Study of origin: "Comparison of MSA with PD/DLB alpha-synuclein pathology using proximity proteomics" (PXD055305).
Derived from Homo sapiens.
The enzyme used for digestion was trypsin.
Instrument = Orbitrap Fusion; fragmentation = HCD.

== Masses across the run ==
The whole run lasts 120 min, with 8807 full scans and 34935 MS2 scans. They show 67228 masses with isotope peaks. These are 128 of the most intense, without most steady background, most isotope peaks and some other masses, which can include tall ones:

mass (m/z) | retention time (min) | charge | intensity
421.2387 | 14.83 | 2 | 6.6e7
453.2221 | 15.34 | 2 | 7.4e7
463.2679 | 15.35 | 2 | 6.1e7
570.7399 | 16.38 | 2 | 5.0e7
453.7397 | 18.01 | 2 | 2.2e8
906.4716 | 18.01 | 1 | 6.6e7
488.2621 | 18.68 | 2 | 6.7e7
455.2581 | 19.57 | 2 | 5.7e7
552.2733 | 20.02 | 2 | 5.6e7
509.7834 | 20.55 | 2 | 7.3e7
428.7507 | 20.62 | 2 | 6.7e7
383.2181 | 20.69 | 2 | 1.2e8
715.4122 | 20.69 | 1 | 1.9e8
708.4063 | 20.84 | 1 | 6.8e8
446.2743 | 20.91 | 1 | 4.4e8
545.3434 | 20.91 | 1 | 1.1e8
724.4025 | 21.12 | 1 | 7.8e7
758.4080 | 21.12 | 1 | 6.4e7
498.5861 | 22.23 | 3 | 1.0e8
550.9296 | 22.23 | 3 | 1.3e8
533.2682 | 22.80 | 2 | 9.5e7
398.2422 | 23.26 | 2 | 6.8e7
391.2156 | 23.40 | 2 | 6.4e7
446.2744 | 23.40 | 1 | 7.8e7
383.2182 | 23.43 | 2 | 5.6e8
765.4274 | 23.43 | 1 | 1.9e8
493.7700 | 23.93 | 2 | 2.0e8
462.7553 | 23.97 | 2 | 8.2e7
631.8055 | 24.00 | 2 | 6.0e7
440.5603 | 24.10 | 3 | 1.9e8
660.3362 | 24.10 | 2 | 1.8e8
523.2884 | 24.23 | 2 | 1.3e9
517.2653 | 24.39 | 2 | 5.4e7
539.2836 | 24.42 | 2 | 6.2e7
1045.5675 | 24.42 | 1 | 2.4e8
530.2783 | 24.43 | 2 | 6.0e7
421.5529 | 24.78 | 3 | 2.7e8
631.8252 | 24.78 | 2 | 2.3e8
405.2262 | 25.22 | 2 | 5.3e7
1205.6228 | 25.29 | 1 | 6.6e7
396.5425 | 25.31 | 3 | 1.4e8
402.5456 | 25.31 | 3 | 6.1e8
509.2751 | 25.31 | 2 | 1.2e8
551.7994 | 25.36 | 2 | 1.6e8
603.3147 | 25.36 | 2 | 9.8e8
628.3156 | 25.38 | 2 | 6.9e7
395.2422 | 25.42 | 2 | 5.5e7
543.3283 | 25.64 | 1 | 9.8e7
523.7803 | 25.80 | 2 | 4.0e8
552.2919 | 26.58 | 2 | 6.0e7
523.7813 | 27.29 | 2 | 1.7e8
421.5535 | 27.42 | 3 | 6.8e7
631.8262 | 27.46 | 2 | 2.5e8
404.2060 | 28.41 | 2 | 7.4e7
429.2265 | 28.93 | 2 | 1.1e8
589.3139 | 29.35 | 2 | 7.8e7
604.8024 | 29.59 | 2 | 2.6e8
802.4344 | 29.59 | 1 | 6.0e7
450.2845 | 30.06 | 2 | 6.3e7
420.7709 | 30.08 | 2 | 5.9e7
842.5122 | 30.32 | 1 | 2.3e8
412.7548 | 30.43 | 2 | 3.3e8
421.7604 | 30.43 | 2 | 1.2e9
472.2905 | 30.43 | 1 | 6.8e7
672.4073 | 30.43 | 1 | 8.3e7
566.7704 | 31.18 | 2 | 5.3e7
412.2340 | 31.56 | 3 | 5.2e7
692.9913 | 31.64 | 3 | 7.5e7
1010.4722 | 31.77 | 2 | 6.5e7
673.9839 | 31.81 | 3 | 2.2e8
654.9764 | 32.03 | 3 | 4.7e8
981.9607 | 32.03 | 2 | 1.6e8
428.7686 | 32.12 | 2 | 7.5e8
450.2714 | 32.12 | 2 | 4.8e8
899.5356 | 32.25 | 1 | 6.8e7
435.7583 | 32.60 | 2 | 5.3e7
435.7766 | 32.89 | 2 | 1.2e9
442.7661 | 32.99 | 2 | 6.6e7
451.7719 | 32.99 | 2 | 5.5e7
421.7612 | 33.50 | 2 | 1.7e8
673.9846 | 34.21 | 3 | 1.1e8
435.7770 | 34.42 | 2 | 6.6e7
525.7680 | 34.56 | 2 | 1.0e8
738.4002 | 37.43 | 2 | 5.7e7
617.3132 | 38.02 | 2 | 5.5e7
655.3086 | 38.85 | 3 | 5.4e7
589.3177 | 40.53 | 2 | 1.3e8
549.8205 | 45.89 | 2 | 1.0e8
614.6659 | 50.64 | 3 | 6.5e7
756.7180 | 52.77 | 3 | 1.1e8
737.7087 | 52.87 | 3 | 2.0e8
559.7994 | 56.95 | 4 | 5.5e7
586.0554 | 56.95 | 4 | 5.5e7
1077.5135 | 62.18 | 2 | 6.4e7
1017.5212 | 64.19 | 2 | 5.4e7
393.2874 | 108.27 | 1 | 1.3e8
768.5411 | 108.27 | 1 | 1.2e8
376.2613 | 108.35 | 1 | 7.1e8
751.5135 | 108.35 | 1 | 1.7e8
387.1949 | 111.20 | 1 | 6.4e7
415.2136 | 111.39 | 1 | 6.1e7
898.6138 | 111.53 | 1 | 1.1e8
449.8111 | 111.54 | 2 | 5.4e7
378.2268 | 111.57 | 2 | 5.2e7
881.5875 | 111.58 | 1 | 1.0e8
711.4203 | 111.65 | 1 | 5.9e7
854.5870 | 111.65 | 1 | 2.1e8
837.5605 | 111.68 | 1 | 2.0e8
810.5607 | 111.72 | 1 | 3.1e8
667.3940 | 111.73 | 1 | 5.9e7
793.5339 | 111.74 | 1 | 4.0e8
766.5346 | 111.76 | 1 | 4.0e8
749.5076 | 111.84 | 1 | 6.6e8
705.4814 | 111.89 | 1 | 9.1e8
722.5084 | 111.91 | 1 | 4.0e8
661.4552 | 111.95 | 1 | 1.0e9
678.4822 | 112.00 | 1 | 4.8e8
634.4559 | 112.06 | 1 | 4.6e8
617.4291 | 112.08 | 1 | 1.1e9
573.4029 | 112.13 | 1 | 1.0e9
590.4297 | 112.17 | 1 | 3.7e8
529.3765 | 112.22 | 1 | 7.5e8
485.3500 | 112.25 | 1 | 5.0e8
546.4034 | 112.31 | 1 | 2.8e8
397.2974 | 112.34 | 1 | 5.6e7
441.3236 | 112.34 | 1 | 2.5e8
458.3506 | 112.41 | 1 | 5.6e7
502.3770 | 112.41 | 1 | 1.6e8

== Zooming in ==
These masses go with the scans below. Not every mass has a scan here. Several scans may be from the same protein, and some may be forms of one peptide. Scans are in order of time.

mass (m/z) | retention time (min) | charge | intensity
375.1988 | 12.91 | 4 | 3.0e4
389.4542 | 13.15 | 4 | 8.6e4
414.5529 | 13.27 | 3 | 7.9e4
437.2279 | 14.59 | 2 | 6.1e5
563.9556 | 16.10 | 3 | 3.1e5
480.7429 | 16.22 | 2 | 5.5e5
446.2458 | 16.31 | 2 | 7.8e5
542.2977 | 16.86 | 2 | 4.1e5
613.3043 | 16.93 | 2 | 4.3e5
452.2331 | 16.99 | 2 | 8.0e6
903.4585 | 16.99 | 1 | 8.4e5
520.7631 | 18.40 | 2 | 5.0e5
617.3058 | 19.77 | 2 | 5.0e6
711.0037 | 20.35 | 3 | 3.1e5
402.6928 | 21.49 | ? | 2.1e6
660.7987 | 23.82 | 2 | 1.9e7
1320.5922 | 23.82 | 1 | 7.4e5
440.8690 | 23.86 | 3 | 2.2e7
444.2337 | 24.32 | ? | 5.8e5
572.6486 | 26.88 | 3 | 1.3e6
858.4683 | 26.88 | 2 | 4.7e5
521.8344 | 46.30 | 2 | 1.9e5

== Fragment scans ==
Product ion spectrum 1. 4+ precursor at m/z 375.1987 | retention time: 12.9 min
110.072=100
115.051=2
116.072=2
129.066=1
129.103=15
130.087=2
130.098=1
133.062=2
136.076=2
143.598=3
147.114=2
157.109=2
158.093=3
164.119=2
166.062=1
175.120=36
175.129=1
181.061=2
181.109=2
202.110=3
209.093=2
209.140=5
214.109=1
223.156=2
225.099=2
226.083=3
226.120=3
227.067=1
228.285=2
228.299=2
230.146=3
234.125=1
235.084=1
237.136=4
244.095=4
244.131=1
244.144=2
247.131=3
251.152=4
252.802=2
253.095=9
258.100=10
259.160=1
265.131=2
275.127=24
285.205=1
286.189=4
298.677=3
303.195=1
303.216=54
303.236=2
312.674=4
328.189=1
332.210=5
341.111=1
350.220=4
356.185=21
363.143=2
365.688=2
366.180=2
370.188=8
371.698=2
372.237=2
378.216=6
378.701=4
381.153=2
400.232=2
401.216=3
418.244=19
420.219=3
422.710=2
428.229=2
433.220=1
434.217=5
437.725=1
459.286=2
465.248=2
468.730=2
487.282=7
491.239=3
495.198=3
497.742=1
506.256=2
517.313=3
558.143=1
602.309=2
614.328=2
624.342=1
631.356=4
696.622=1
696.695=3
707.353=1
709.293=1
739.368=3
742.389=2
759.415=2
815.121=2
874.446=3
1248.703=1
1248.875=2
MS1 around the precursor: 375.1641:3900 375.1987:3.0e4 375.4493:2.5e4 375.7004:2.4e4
Identified fragments: 175.12 (y(1)) | 303.22 (y(2)) | 418.24 (y(3)) | 517.31 (y(4)) | 259.16 (y(4)++) | 631.36 (y(5)) | 759.42 (y(6)) | 874.45 (y(7)) | 437.73 (y(7)++) | 506.26 (y(8)++) | 275.13 (b(2)) | 487.28 (b(4)) | 244.14 (b(4)++) | 624.34 (b(5)) | 312.67 (b(5)++) | 739.37 (b(6)) | 370.19 (b(6)++) | 434.22 (b(7)++) | 491.24 (b(8)++) | 157.11 (y(1)-H2O) | 158.09 (y(1)-NH3) | 285.21 (y(2)-H2O) | 286.19 (y(2)-NH3) | 143.60 (y(2)-NH3++) | 400.23 (y(3)-H2O) | 401.22 (y(3)-NH3) | 614.33 (y(5)-NH3) | 742.39 (y(6)-NH3) | 371.70 (y(6)-NH3++) | 497.74 (y(8)-NH3++) | 356.19 (b(3)-H2O) | 247.13 (a(2)) | 459.29 (a(4)) | 209.14 (HV-CO internal) | 223.16 (LH-CO internal) | 225.10 (HD-CO internal) | 237.14 (HV internal) | 244.10 (DQ internal) | 244.13 (DK internal) | 251.15 (LH internal) | 253.10 (HD internal) | 350.22 (HVL internal) | 366.18 (LHD internal) | 381.15 (HDQ internal) | 465.25 (VLHD internal) | 495.20 (HDQN internal) | 110.07 (Imm-H)
Best candidate: HHVLHDQNVDKR, 0.99
Protein: 2-oxoglutarate dehydrogenase complex component E1 (OGDH, Q02218)

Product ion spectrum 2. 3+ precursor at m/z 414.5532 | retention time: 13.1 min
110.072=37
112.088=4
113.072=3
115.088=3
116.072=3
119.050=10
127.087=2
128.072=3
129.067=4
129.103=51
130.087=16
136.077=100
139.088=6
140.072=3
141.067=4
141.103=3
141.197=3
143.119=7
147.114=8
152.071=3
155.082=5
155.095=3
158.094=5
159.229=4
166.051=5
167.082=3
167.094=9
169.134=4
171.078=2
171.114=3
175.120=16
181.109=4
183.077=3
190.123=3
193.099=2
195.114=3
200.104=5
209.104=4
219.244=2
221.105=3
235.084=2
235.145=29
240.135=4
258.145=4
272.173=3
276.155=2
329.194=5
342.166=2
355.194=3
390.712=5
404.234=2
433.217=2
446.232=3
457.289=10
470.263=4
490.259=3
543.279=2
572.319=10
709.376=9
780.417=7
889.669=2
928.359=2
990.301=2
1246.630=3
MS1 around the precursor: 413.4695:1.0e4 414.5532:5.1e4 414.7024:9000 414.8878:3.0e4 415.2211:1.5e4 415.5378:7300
Identified fragments: 175.12 (y(1)) | 272.17 (y(2)) | 457.29 (y(3)) | 572.32 (y(4)) | 709.38 (y(5)) | 355.19 (y(5)++) | 780.42 (y(6)) | 390.71 (y(6)++) | 490.26 (y(8)++) | 158.09 (y(1)-NH3) | 446.23 (y(7)-NH3++) | 235.15 (a(2)) | 143.12 (VA-CO internal) | 171.11 (VA internal) | 181.11 (AH-CO internal) | 200.10 (AQ internal) | 209.10 (AH internal) | 110.07 (Imm-H) | 112.09 (Imm-R-NH3) | 136.08 (Imm-Y)
Best candidate: YVAQAHDK[Carbamidomethyl]PR, 0.60 / YVAQAHD[Carbamidomethyl]KPR, 0.10
These differ only in where the modification sits.
Protein: Heat shock protein 75 kDa, mitochondrial (TRAP1, Q12931), if the peptide is right

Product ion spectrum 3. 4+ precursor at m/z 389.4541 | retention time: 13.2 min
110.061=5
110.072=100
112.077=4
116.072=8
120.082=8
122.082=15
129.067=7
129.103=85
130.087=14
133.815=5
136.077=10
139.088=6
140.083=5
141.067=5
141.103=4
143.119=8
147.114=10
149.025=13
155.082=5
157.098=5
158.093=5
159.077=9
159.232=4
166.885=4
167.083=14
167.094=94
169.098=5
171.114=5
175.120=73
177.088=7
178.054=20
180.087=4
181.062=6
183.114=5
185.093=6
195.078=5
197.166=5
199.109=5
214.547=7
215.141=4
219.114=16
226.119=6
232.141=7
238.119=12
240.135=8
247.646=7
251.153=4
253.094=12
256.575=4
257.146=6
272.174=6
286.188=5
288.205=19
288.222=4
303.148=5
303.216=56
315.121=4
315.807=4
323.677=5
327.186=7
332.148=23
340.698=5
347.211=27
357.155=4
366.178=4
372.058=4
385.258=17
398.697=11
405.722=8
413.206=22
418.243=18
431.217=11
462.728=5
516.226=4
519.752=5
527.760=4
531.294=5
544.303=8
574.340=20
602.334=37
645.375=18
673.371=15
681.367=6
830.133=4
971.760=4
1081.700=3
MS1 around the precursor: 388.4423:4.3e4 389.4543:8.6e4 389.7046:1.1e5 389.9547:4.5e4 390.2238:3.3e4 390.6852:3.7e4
Identified fragments: 175.12 (y(1)) | 303.22 (y(2)) | 418.24 (y(3)) | 332.15 (b(2)) | 431.22 (b(3)) | 544.30 (b(4)) | 681.37 (b(5)) | 398.70 (b(6)++) | 462.73 (b(7)++) | 519.75 (b(8)++) | 158.09 (y(1)-NH3) | 286.19 (y(2)-NH3) | 413.21 (b(3)-H2O) | 366.18 (LHD internal) | 110.07 (Imm-H)
Best candidate: HH[Carbamidomethyl]VLHDQNVDKR, 0.35 / H[Carbamidomethyl]HVLHDQNVDKR, 0.35
These differ only in where the modification sits.
Protein: 2-oxoglutarate dehydrogenase complex component E1 (OGDH, Q02218), if the peptide is right

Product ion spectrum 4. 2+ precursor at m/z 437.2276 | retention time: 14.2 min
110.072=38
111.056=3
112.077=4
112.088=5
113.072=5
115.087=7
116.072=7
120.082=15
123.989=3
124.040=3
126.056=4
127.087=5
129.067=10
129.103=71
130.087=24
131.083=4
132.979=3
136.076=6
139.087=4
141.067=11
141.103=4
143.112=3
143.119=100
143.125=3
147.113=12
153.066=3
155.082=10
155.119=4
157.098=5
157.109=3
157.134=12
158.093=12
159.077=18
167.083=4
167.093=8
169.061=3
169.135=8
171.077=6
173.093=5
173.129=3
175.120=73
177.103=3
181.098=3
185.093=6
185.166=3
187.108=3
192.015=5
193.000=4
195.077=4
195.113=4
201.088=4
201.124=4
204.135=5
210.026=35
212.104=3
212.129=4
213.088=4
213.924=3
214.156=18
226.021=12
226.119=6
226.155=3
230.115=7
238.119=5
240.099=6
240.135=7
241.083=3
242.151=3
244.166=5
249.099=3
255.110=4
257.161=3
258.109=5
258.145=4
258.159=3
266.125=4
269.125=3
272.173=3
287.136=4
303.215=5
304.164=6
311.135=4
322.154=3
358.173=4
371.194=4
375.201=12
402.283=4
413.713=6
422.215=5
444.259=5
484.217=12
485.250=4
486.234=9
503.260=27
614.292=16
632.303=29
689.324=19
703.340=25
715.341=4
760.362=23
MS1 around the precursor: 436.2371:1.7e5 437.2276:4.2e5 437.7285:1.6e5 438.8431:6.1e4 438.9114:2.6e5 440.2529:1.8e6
Identified fragments: 175.12 (y(1)) | 304.16 (y(2)) | 503.26 (y(4)) | 632.30 (y(5)) | 760.36 (y(6)) | 242.15 (b(2)) | 371.19 (b(3)) | 157.11 (y(1)-H2O) | 158.09 (y(1)-NH3) | 287.14 (y(2)-NH3) | 485.25 (y(4)-H2O) | 486.23 (y(4)-NH3) | 614.29 (y(5)-H2O) | 214.16 (a(2)) | 112.09 (Imm-R-NH3)
Best candidate: LQEAQER, 0.65 / LQEQAER, 0.25
Two adjacent residues could be the other way round.
Protein: Serine/threonine-protein kinase MRCK gamma (CDC42BPG, Q6DT37), if the peptide is right

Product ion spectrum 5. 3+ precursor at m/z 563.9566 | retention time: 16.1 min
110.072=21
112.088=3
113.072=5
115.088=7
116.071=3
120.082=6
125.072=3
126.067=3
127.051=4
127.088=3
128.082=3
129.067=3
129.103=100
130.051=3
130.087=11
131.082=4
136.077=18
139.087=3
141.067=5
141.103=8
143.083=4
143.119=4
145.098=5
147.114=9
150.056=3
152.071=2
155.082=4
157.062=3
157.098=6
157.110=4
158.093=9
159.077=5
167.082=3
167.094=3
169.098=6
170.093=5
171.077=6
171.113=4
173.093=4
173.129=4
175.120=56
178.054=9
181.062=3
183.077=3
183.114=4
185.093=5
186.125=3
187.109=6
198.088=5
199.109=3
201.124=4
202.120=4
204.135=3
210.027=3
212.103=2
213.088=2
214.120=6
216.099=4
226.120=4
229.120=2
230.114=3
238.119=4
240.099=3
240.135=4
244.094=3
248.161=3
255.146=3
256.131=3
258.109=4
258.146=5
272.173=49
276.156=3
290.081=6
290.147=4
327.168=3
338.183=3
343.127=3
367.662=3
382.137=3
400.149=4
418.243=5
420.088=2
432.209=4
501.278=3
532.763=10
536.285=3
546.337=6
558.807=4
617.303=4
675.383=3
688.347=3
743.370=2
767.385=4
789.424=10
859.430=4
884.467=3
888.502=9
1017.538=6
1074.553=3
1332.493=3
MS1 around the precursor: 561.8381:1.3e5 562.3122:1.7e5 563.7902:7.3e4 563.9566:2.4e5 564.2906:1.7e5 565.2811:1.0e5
Identified fragments: 175.12 (y(1)) | 290.15 (y(2)) | 418.24 (y(3)) | 546.34 (y(4)) | 675.38 (y(5)) | 789.42 (y(6)) | 888.50 (y(7)) | 1017.54 (y(8)) | 558.81 (y(9)++) | 688.35 (y(11)++) | 767.39 (y(13)++) | 157.10 (b(2)) | 214.12 (b(3)) | 157.11 (y(1)-H2O) | 158.09 (y(1)-NH3) | 139.09 (b(2)-H2O) | 129.10 (a(2)) | 186.13 (a(3)) | 198.09 (GGT-H2O internal) | 216.10 (GGT internal) | 112.09 (Imm-R-NH3)
Best candidate: VGGTSD[Carbamidomethyl]VEVNEKKDR, 0.70
Protein: 60 kDa heat shock protein, mitochondrial (HSPD1, P10809), if the peptide is right

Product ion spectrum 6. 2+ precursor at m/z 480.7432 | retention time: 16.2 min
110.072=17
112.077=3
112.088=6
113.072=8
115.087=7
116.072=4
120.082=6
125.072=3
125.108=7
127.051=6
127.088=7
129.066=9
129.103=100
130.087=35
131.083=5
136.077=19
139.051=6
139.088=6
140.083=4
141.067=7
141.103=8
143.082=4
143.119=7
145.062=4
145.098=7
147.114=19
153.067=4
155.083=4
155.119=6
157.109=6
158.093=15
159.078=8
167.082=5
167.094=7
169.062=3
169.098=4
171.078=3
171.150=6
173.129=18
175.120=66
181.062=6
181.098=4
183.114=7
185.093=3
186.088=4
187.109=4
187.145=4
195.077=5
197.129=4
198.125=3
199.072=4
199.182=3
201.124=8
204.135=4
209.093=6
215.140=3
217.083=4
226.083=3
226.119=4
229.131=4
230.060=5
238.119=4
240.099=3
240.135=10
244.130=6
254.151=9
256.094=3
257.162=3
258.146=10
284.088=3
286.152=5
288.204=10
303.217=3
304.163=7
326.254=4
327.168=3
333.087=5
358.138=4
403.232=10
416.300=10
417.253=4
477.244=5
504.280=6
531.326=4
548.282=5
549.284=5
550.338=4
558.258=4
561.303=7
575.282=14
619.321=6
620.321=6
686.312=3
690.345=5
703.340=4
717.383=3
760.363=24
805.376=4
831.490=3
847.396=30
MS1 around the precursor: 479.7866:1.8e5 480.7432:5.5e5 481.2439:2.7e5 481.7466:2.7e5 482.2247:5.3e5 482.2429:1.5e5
Identified fragments: 175.12 (y(1)) | 304.16 (y(2)) | 403.23 (y(3)) | 575.28 (y(4)) | 703.34 (y(5)) | 760.36 (y(6)) | 847.40 (y(7)) | 201.12 (b(2)) | 258.15 (b(3)) | 558.26 (b(5)) | 157.11 (y(1)-H2O) | 158.09 (y(1)-NH3) | 286.15 (y(2)-H2O) | 686.31 (y(5)-NH3) | 183.11 (b(2)-H2O) | 240.14 (b(3)-H2O) | 173.13 (a(2)) | 358.14 (GQD[Carbamidomethyl] internal) | 112.09 (Imm-R-NH3)
Best candidate: LSGQD[Carbamidomethyl]VER, 0.90
Protein: 2-oxoglutarate dehydrogenase complex component E1 (OGDH, Q02218) (or a close relative)

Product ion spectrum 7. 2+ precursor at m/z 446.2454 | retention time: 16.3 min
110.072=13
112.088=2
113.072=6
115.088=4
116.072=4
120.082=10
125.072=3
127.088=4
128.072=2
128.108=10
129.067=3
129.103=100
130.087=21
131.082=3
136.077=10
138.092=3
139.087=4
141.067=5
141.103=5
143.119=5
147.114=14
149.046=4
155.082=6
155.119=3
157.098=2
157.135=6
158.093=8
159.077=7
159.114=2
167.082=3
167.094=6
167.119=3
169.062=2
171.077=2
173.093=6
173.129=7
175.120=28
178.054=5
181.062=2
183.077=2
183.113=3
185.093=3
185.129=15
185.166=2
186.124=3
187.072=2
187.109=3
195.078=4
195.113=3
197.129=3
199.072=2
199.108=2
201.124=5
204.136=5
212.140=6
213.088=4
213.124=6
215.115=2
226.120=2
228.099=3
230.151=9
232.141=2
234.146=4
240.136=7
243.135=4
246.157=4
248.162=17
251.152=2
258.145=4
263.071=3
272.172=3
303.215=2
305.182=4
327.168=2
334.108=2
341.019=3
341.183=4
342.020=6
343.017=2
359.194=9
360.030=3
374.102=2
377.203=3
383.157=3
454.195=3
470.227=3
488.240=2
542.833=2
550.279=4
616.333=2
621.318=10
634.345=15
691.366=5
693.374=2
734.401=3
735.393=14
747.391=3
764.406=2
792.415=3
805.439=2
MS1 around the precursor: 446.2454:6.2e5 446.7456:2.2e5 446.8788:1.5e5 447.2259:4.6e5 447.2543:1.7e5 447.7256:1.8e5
Identified fragments: 147.11 (y(1)) | 248.16 (y(2)) | 377.20 (y(3)) | 634.35 (y(6)) | 735.39 (y(7)) | 157.10 (b(1)) | 258.15 (b(2)) | 130.09 (y(1)-NH3) | 359.19 (y(3)-H2O) | 616.33 (y(6)-H2O) | 240.14 (b(2)-H2O) | 129.10 (a(1)) | 230.15 (a(2))
Best candidate: [Carbamidomethyl]-VTGSLETK, 0.50 / VTGSLE[Carbamidomethyl]TK, 0.05
These differ only in where the modification sits.
Protein: Non-selective voltage-gated ion channel VDAC1 (VDAC1, P21796), if the peptide is right

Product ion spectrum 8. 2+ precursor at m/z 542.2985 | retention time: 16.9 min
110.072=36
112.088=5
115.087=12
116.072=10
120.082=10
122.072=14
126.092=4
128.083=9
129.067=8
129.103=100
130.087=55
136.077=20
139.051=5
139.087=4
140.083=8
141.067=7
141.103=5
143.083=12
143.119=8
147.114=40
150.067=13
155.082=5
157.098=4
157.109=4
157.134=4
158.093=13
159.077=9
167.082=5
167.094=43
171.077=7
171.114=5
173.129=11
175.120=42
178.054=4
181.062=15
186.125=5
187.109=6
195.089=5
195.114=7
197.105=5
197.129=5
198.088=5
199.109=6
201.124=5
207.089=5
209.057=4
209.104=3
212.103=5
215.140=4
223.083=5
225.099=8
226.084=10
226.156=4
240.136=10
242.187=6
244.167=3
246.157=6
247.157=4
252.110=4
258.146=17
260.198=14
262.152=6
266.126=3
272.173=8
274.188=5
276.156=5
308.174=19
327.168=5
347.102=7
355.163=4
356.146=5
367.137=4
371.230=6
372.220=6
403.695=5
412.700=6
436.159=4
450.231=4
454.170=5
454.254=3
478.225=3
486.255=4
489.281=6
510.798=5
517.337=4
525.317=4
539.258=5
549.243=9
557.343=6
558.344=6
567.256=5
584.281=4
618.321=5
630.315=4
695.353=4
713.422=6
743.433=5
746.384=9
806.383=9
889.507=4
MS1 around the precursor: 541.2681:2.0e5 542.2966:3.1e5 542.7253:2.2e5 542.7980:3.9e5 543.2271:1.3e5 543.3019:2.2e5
Identified fragments: 147.11 (y(1)) | 260.20 (y(2)) | 517.34 (y(4)) | 889.51 (y(8)) | 195.09 (b(1)) | 252.11 (b(2)) | 367.14 (b(3)) | 454.17 (b(4)) | 567.26 (b(5)) | 695.35 (b(6)) | 412.70 (b(7)++) | 129.10 (y(1)-H2O) | 130.09 (y(1)-NH3) | 242.19 (y(2)-H2O) | 371.23 (y(3)-H2O) | 372.22 (y(3)-NH3) | 436.16 (b(4)-H2O) | 549.24 (b(5)-H2O) | 806.38 (b(7)-H2O) | 403.70 (b(7)-H2O++) | 167.09 (a(1)) | 539.26 (a(5)) | 110.07 (Imm-H)
Best candidate: [Carbamidomethyl]-HGDSLKEIK, 0.50 / H[Carbamidomethyl]GDSLKEIK, 0.30 / HGD[Carbamidomethyl]SLKEIK, 0.10
These differ only in where the modification sits.
Protein: Keratin, type II cytoskeletal 2 epidermal (KRT2, P35908) (or a close relative), a common contaminant

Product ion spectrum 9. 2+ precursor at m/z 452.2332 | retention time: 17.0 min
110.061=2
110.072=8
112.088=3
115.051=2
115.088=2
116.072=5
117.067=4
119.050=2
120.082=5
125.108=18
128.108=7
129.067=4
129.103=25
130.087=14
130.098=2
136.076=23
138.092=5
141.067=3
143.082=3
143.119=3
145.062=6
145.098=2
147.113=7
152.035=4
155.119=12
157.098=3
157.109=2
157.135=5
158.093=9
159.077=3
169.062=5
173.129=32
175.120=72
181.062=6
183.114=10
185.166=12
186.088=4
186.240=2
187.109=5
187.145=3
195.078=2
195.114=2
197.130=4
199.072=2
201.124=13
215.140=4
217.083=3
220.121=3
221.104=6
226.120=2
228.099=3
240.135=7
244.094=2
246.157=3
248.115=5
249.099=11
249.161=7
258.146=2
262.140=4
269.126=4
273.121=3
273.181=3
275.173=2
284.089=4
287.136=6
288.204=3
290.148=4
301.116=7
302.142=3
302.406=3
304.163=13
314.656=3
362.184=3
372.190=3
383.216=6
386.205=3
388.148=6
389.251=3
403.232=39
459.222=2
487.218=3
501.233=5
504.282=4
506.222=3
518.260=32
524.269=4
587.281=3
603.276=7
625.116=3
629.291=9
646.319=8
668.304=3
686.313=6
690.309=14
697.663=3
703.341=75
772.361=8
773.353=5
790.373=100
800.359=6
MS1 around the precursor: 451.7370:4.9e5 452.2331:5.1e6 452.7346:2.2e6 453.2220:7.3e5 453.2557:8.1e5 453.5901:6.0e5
Relative to scan 6, this peptide measures about 57.02 Da lighter. Recurring here: scan 6's b(2), b(3), y(1), y(2) and y(3). Moved by the same mass: scan 6's b(5) to 501.23, y(4) to 518.26, y(5) to 646.32, y(6) to 703.34, y(7) to 790.37.
Identified fragments: 175.12 (y(1)) | 304.16 (y(2)) | 403.23 (y(3)) | 518.26 (y(4)) | 646.32 (y(5)) | 703.34 (y(6)) | 790.37 (y(7)) | 201.12 (b(2)) | 258.15 (b(3)) | 386.21 (b(4)) | 501.23 (b(5)) | 157.11 (y(1)-H2O) | 158.09 (y(1)-NH3) | 287.14 (y(2)-NH3) | 629.29 (y(5)-NH3) | 314.66 (y(5)-H2O++) | 686.31 (y(6)-NH3) | 772.36 (y(7)-H2O) | 773.35 (y(7)-NH3) | 183.11 (b(2)-H2O) | 240.14 (b(3)-H2O) | 173.13 (a(2)) | 117.07 (SG-CO internal) | 145.06 (SG internal) | 186.09 (GQ internal) | 244.09 (QD internal) | 273.12 (SGQ internal) | 301.12 (GQD internal) | 388.15 (SGQD internal) | 112.09 (Imm-R-NH3)
Best candidate: LSGQDVER, 0.99
Protein: 2-oxoglutarate dehydrogenase complex component E1 (OGDH, Q02218) (or a close relative)

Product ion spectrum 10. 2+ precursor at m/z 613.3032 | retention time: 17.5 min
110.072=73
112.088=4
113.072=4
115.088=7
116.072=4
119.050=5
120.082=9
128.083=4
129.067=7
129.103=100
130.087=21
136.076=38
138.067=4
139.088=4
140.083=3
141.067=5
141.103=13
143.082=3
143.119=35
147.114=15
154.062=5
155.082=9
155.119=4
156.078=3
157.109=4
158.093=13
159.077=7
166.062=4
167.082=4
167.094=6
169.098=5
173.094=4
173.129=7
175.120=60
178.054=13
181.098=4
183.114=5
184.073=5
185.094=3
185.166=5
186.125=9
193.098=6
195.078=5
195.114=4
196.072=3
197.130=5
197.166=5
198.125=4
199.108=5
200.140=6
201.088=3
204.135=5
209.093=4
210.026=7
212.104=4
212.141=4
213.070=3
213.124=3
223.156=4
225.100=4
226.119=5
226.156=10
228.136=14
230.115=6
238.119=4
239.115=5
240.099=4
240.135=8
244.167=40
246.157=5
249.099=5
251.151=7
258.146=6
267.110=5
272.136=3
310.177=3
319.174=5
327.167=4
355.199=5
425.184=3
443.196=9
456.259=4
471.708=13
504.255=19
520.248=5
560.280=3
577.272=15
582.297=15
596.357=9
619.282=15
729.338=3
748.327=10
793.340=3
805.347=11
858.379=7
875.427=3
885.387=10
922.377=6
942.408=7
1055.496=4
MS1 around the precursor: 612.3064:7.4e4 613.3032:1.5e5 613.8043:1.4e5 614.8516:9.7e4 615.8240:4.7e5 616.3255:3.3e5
Identified fragments: 175.12 (y(1)) | 504.26 (y(4)) | 619.28 (y(5)) | 748.33 (y(6)) | 885.39 (y(7)) | 443.20 (y(7)++) | 1055.50 (y(9)) | 228.14 (b(2)) | 157.11 (y(1)-H2O) | 158.09 (y(1)-NH3) | 272.14 (y(2)-NH3) | 143.12 (a(1)) | 200.14 (a(2)) | 110.07 (Imm-H) | 112.09 (Imm-R-NH3)
Best candidate: [Carbamidomethyl]-LGIHEDSQNR, 0.55 / LGIH[Carbamidomethyl]EDSQNR, 0.15
These differ only in where the modification sits.
Protein: Heat shock protein HSP 90-alpha (HSP90AA1, P07900), if the peptide is right

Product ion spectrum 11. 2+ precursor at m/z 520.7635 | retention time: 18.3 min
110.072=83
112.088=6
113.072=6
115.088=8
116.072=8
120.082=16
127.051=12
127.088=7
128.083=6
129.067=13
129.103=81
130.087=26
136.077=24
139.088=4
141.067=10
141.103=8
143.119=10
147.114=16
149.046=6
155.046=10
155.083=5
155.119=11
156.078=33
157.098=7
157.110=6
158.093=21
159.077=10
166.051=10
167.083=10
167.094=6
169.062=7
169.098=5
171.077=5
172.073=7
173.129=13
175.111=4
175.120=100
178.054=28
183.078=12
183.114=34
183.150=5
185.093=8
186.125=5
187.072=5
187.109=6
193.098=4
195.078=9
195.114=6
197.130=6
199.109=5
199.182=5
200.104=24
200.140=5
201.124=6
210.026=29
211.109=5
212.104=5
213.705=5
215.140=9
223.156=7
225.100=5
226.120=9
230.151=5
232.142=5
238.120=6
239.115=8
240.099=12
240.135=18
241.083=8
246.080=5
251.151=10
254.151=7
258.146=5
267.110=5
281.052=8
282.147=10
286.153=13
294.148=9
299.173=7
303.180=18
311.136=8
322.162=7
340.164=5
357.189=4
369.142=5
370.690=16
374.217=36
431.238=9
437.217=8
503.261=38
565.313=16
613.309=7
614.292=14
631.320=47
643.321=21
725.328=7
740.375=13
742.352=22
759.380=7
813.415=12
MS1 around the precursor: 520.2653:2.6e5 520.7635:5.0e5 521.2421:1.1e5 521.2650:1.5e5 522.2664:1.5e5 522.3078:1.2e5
Identified fragments: 175.12 (y(1)) | 303.18 (y(2)) | 374.22 (y(3)) | 503.26 (y(4)) | 631.32 (y(5)) | 759.38 (y(6)) | 211.11 (b(2)) | 282.15 (b(3)) | 157.11 (y(1)-H2O) | 158.09 (y(1)-NH3) | 286.15 (y(2)-NH3) | 357.19 (y(3)-NH3) | 613.31 (y(5)-H2O) | 614.29 (y(5)-NH3) | 742.35 (y(6)-NH3) | 193.10 (b(2)-H2O) | 183.11 (a(2)) | 254.15 (a(3)) | 299.17 (VAQ internal) | 112.09 (Imm-R-NH3)
Best candidate: [Gln->pyro-Glu]-QVAQQEAQR, 0.99
Protein: Prohibitin-2 (PHB2, Q99623)

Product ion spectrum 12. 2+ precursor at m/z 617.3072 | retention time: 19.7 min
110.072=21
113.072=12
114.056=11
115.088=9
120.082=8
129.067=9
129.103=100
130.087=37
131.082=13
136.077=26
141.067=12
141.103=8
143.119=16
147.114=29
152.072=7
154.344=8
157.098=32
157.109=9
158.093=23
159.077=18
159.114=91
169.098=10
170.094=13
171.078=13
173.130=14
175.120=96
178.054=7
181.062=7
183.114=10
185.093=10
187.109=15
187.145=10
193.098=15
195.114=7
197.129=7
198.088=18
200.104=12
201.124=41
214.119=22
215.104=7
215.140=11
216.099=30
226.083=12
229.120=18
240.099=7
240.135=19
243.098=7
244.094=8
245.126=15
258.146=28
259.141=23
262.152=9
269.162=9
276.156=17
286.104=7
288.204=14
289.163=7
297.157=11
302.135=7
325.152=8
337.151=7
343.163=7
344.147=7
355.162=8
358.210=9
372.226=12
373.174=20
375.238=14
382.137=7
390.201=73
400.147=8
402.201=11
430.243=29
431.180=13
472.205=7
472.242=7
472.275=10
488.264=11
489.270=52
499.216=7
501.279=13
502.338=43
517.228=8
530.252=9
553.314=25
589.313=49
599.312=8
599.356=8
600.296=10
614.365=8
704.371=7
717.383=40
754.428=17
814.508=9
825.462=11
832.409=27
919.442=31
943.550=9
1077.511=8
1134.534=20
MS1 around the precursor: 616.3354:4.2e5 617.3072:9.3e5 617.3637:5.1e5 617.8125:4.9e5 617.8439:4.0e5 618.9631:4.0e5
Identified fragments: 147.11 (y(1)) | 276.16 (y(2)) | 390.20 (y(3)) | 489.27 (y(4)) | 717.38 (y(6)) | 832.41 (y(7)) | 919.44 (y(8)) | 1077.51 (y(10)) | 1134.53 (y(11)) | 157.10 (b(2)) | 214.12 (b(3)) | 402.20 (b(5)) | 517.23 (b(6)) | 130.09 (y(1)-NH3) | 258.15 (y(2)-H2O) | 373.17 (y(3)-NH3) | 472.24 (y(4)-NH3) | 600.30 (y(5)-H2O) | 530.25 (y(10)-H2O++) | 297.16 (b(4)-H2O) | 499.22 (b(6)-H2O) | 129.10 (a(2)) | 198.09 (GGT-H2O internal) | 216.10 (GGT internal) | 302.14 (SDV internal) | 325.15 (EVN-H2O internal) | 343.16 (EVN internal) | 344.15 (DVE internal) | 431.18 (SDVE internal) | 472.21 (EVNE internal)
Best candidate: VGGTSDVEVNEK, 0.99
Protein: 60 kDa heat shock protein, mitochondrial (HSPD1, P10809)

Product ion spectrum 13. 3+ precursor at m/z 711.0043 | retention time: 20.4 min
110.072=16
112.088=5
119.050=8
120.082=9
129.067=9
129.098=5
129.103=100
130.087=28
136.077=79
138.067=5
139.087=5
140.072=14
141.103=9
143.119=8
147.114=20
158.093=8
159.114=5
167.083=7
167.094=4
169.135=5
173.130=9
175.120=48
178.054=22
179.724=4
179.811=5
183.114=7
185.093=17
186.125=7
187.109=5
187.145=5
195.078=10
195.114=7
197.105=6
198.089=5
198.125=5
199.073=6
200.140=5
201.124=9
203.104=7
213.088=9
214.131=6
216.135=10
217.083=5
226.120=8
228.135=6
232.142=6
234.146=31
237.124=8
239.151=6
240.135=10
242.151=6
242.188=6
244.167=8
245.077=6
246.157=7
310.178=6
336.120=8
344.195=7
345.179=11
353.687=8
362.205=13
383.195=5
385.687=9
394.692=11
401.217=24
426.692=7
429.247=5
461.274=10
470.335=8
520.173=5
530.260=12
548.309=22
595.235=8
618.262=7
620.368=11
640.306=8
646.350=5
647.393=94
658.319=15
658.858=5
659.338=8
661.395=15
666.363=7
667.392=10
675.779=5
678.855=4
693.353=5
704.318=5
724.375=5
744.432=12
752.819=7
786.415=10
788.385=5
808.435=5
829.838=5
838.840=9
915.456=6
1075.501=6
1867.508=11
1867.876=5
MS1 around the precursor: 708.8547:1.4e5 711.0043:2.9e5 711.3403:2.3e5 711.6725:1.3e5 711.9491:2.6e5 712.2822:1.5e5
Identified fragments: 147.11 (y(1)) | 234.15 (y(2)) | 362.21 (y(3)) | 461.27 (y(4)) | 548.31 (y(5)) | 661.40 (y(6)) | 808.44 (y(7)) | 214.13 (b(2)) | 595.24 (b(5)) | 426.69 (b(7)++) | 129.10 (y(1)-H2O) | 130.09 (y(1)-NH3) | 216.14 (y(2)-H2O) | 344.20 (y(3)-H2O) | 345.18 (y(3)-NH3) | 744.43 (y(7)-CH4SO) | 197.11 (b(2)-NH3) | 112.09 (Imm-R-NH3)
Best candidate: GRM[Dioxidation]SMKEVDEQM[Oxidation]LSVQSK, 0.75 / GRMSM[Dioxidation]KEVDEQM[Oxidation]LSVQSK, 0.10
These differ only in where the modification sits.
Protein: Tubulin beta-4A chain (TUBB4A, P04350)

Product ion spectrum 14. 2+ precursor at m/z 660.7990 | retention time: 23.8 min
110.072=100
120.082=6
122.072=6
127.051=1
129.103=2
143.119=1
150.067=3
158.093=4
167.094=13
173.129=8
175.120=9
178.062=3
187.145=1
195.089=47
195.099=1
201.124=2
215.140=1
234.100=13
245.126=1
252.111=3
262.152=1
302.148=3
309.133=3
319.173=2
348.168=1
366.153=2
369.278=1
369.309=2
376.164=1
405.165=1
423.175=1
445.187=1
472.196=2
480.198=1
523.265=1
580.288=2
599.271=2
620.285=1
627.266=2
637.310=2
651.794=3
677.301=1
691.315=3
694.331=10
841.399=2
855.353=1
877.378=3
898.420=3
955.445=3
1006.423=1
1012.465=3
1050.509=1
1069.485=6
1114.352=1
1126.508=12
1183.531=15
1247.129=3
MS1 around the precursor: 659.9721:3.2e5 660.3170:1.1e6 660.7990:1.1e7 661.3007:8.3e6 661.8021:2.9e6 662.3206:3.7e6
Identified fragments: 175.12 (y(1)) | 262.15 (y(2)) | 319.17 (y(3)) | 523.27 (y(5)) | 580.29 (y(6)) | 637.31 (y(7)) | 694.33 (y(8)) | 841.40 (y(9)) | 898.42 (y(10)) | 955.45 (y(11)) | 1012.47 (y(12)) | 1069.49 (y(13)) | 1126.51 (y(14)) | 1183.53 (y(15)) | 195.09 (b(2)) | 252.11 (b(3)) | 309.13 (b(4)) | 366.15 (b(5)) | 423.18 (b(6)) | 480.20 (b(7)) | 627.27 (b(8)) | 855.35 (b(12)) | 158.09 (y(1)-NH3) | 245.13 (y(2)-NH3) | 302.15 (y(3)-NH3) | 620.29 (y(7)-NH3) | 677.30 (y(8)-NH3) | 234.10 (b(3)-H2O) | 405.17 (b(6)-H2O) | 167.09 (a(2)) | 599.27 (a(8)) | 651.79 (precursor-H2O++) | 110.07 (Imm-H) | 120.08 (Imm-F)
Best candidate: HGGGGGGFGGGGFGSR, 0.99
Protein: Keratin, type II cytoskeletal 2 epidermal (KRT2, P35908) (or a close relative), a common contaminant

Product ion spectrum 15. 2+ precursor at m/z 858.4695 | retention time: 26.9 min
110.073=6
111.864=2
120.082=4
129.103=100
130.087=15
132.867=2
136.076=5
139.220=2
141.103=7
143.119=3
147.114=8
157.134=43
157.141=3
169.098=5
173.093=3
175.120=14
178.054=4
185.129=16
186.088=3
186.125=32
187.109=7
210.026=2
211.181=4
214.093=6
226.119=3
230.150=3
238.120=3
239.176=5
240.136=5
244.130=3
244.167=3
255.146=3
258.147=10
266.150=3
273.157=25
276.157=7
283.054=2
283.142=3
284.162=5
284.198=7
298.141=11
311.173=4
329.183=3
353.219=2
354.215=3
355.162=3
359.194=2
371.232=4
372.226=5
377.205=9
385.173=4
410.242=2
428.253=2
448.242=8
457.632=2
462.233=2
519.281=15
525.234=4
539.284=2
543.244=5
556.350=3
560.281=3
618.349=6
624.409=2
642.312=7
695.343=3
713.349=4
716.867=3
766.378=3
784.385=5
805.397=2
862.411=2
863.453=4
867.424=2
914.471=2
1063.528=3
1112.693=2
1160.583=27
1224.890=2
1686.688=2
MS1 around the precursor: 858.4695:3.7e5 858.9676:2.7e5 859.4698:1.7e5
Identified fragments: 147.11 (y(1)) | 276.16 (y(2)) | 377.21 (y(3)) | 448.24 (y(4)) | 519.28 (y(5)) | 618.35 (y(6)) | 863.45 (y(9)) | 1063.53 (y(11)) | 1160.58 (y(12)) | 716.87 (y(15)++) | 185.13 (b(2)) | 284.20 (b(3)) | 371.23 (b(4)) | 428.25 (b(5)) | 556.35 (b(6)) | 129.10 (y(1)-H2O) | 130.09 (y(1)-NH3) | 258.15 (y(2)-H2O) | 359.19 (y(3)-H2O) | 353.22 (b(4)-H2O) | 410.24 (b(5)-H2O) | 157.13 (a(2)) | 226.12 (VSG-H2O internal) | 244.13 (VSG internal) | 255.15 (SGK-H2O internal) | 273.16 (SGK internal) | 298.14 (PAE internal) | 329.18 (SAVA internal) | 354.22 (GKPA internal) | 372.23 (VSGK internal) | 385.17 (PAES internal) | 543.24 (PAESSA internal)
Best candidate: ALVSGKPAESSAVAATEK, 0.99
Protein: NADH dehydrogenase [ubiquinone] 1 alpha subcomplex subunit 7 (NDUFA7, O95182)

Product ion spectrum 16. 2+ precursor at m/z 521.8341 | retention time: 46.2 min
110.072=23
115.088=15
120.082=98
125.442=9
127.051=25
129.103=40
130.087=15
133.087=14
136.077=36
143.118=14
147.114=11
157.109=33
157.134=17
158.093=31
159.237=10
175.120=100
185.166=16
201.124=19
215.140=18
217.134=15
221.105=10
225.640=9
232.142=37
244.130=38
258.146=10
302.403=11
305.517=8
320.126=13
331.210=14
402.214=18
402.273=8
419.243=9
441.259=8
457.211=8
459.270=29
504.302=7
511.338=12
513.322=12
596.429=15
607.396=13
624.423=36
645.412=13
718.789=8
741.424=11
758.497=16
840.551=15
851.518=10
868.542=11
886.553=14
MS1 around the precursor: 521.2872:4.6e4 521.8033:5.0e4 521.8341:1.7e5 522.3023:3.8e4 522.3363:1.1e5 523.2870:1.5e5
Identified fragments: 175.12 (y(1)) | 419.24 (y(3)) | 645.41 (y(5)) | 758.50 (y(6)) | 886.55 (y(7)) | 511.34 (b(4)) | 624.42 (b(5)) | 868.54 (b(7)) | 157.11 (y(1)-H2O) | 158.09 (y(1)-NH3) | 402.21 (y(3)-NH3) | 607.40 (b(5)-NH3) | 851.52 (b(7)-NH3) | 596.43 (a(5)) | 840.55 (a(7)) | 513.32 (precursor-NH3++) | 120.08 (Imm-F)
Best candidate: RQILLPFR, 0.99
Protein: 2-oxoglutarate dehydrogenase complex component E1 (OGDH, Q02218) (or a close relative)

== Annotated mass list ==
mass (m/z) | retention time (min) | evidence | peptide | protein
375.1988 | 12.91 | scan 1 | HHVLHDQNVDKR | OGDH
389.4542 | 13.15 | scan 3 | HH[Carbamidomethyl]VLHDQNVDKR (only a guess) | OGDH, if the peptide is right
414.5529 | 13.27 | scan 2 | YVAQAHDK[Carbamidomethyl]PR (uncertain) | TRAP1, if the peptide is right
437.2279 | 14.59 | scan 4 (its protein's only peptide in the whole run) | LQEAQER (uncertain) | CDC42BPG, if the peptide is right (rests on one peptide)
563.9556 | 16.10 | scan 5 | VGGTSD[Carbamidomethyl]VEVNEKKDR (uncertain) | HSPD1, if the peptide is right
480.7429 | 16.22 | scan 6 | LSGQD[Carbamidomethyl]VER | OGDH (or a close relative)
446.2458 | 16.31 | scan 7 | [Carbamidomethyl]-VTGSLETK (uncertain) | VDAC1, if the peptide is right
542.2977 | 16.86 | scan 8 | [Carbamidomethyl]-HGDSLKEIK (site uncertain) | KRT2 (or a close relative), a contaminant
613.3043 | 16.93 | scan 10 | [Carbamidomethyl]-LGIHEDSQNR (uncertain) | HSP90AA1, if the peptide is right
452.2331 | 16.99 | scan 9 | LSGQDVER | OGDH (or a close relative)
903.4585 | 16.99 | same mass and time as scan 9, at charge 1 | LSGQDVER | OGDH (or a close relative)
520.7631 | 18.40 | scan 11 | [Gln->pyro-Glu]-QVAQQEAQR | PHB2
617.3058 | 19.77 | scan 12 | VGGTSDVEVNEK | HSPD1
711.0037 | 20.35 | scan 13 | GRM[Dioxidation]SMKEVDEQM[Oxidation]LSVQSK (site uncertain) | TUBB4A
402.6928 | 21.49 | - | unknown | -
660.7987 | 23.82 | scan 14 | HGGGGGGFGGGGFGSR | KRT2 (or a close relative), a contaminant
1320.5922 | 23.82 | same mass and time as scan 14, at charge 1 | HGGGGGGFGGGGFGSR | KRT2 (or a close relative), a contaminant
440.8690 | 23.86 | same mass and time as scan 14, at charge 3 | HGGGGGGFGGGGFGSR | KRT2 (or a close relative), a contaminant
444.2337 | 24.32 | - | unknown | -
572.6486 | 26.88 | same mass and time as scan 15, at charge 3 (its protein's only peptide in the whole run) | ALVSGKPAESSAVAATEK | NDUFA7 (rests on one peptide)
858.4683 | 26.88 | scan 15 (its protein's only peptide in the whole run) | ALVSGKPAESSAVAATEK | NDUFA7 (rests on one peptide)
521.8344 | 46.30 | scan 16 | RQILLPFR | OGDH (or a close relative)

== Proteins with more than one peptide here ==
- Scans 1, 6, 9 and 16: 3 peptides of 2-oxoglutarate dehydrogenase complex component E1 (OGDH, Q02218). These scans cover residues 673-680, 687-698 and 844-851 of its 1023 residues. 2 of the peptides could also come from a close relative. Scan 3 may belong here too.
- Scans 8 and 14: 2 peptides of Keratin, type II cytoskeletal 2 epidermal (KRT2, P35908), a common contaminant. These scans cover residues 46-61 and 385-393 of its 639 residues.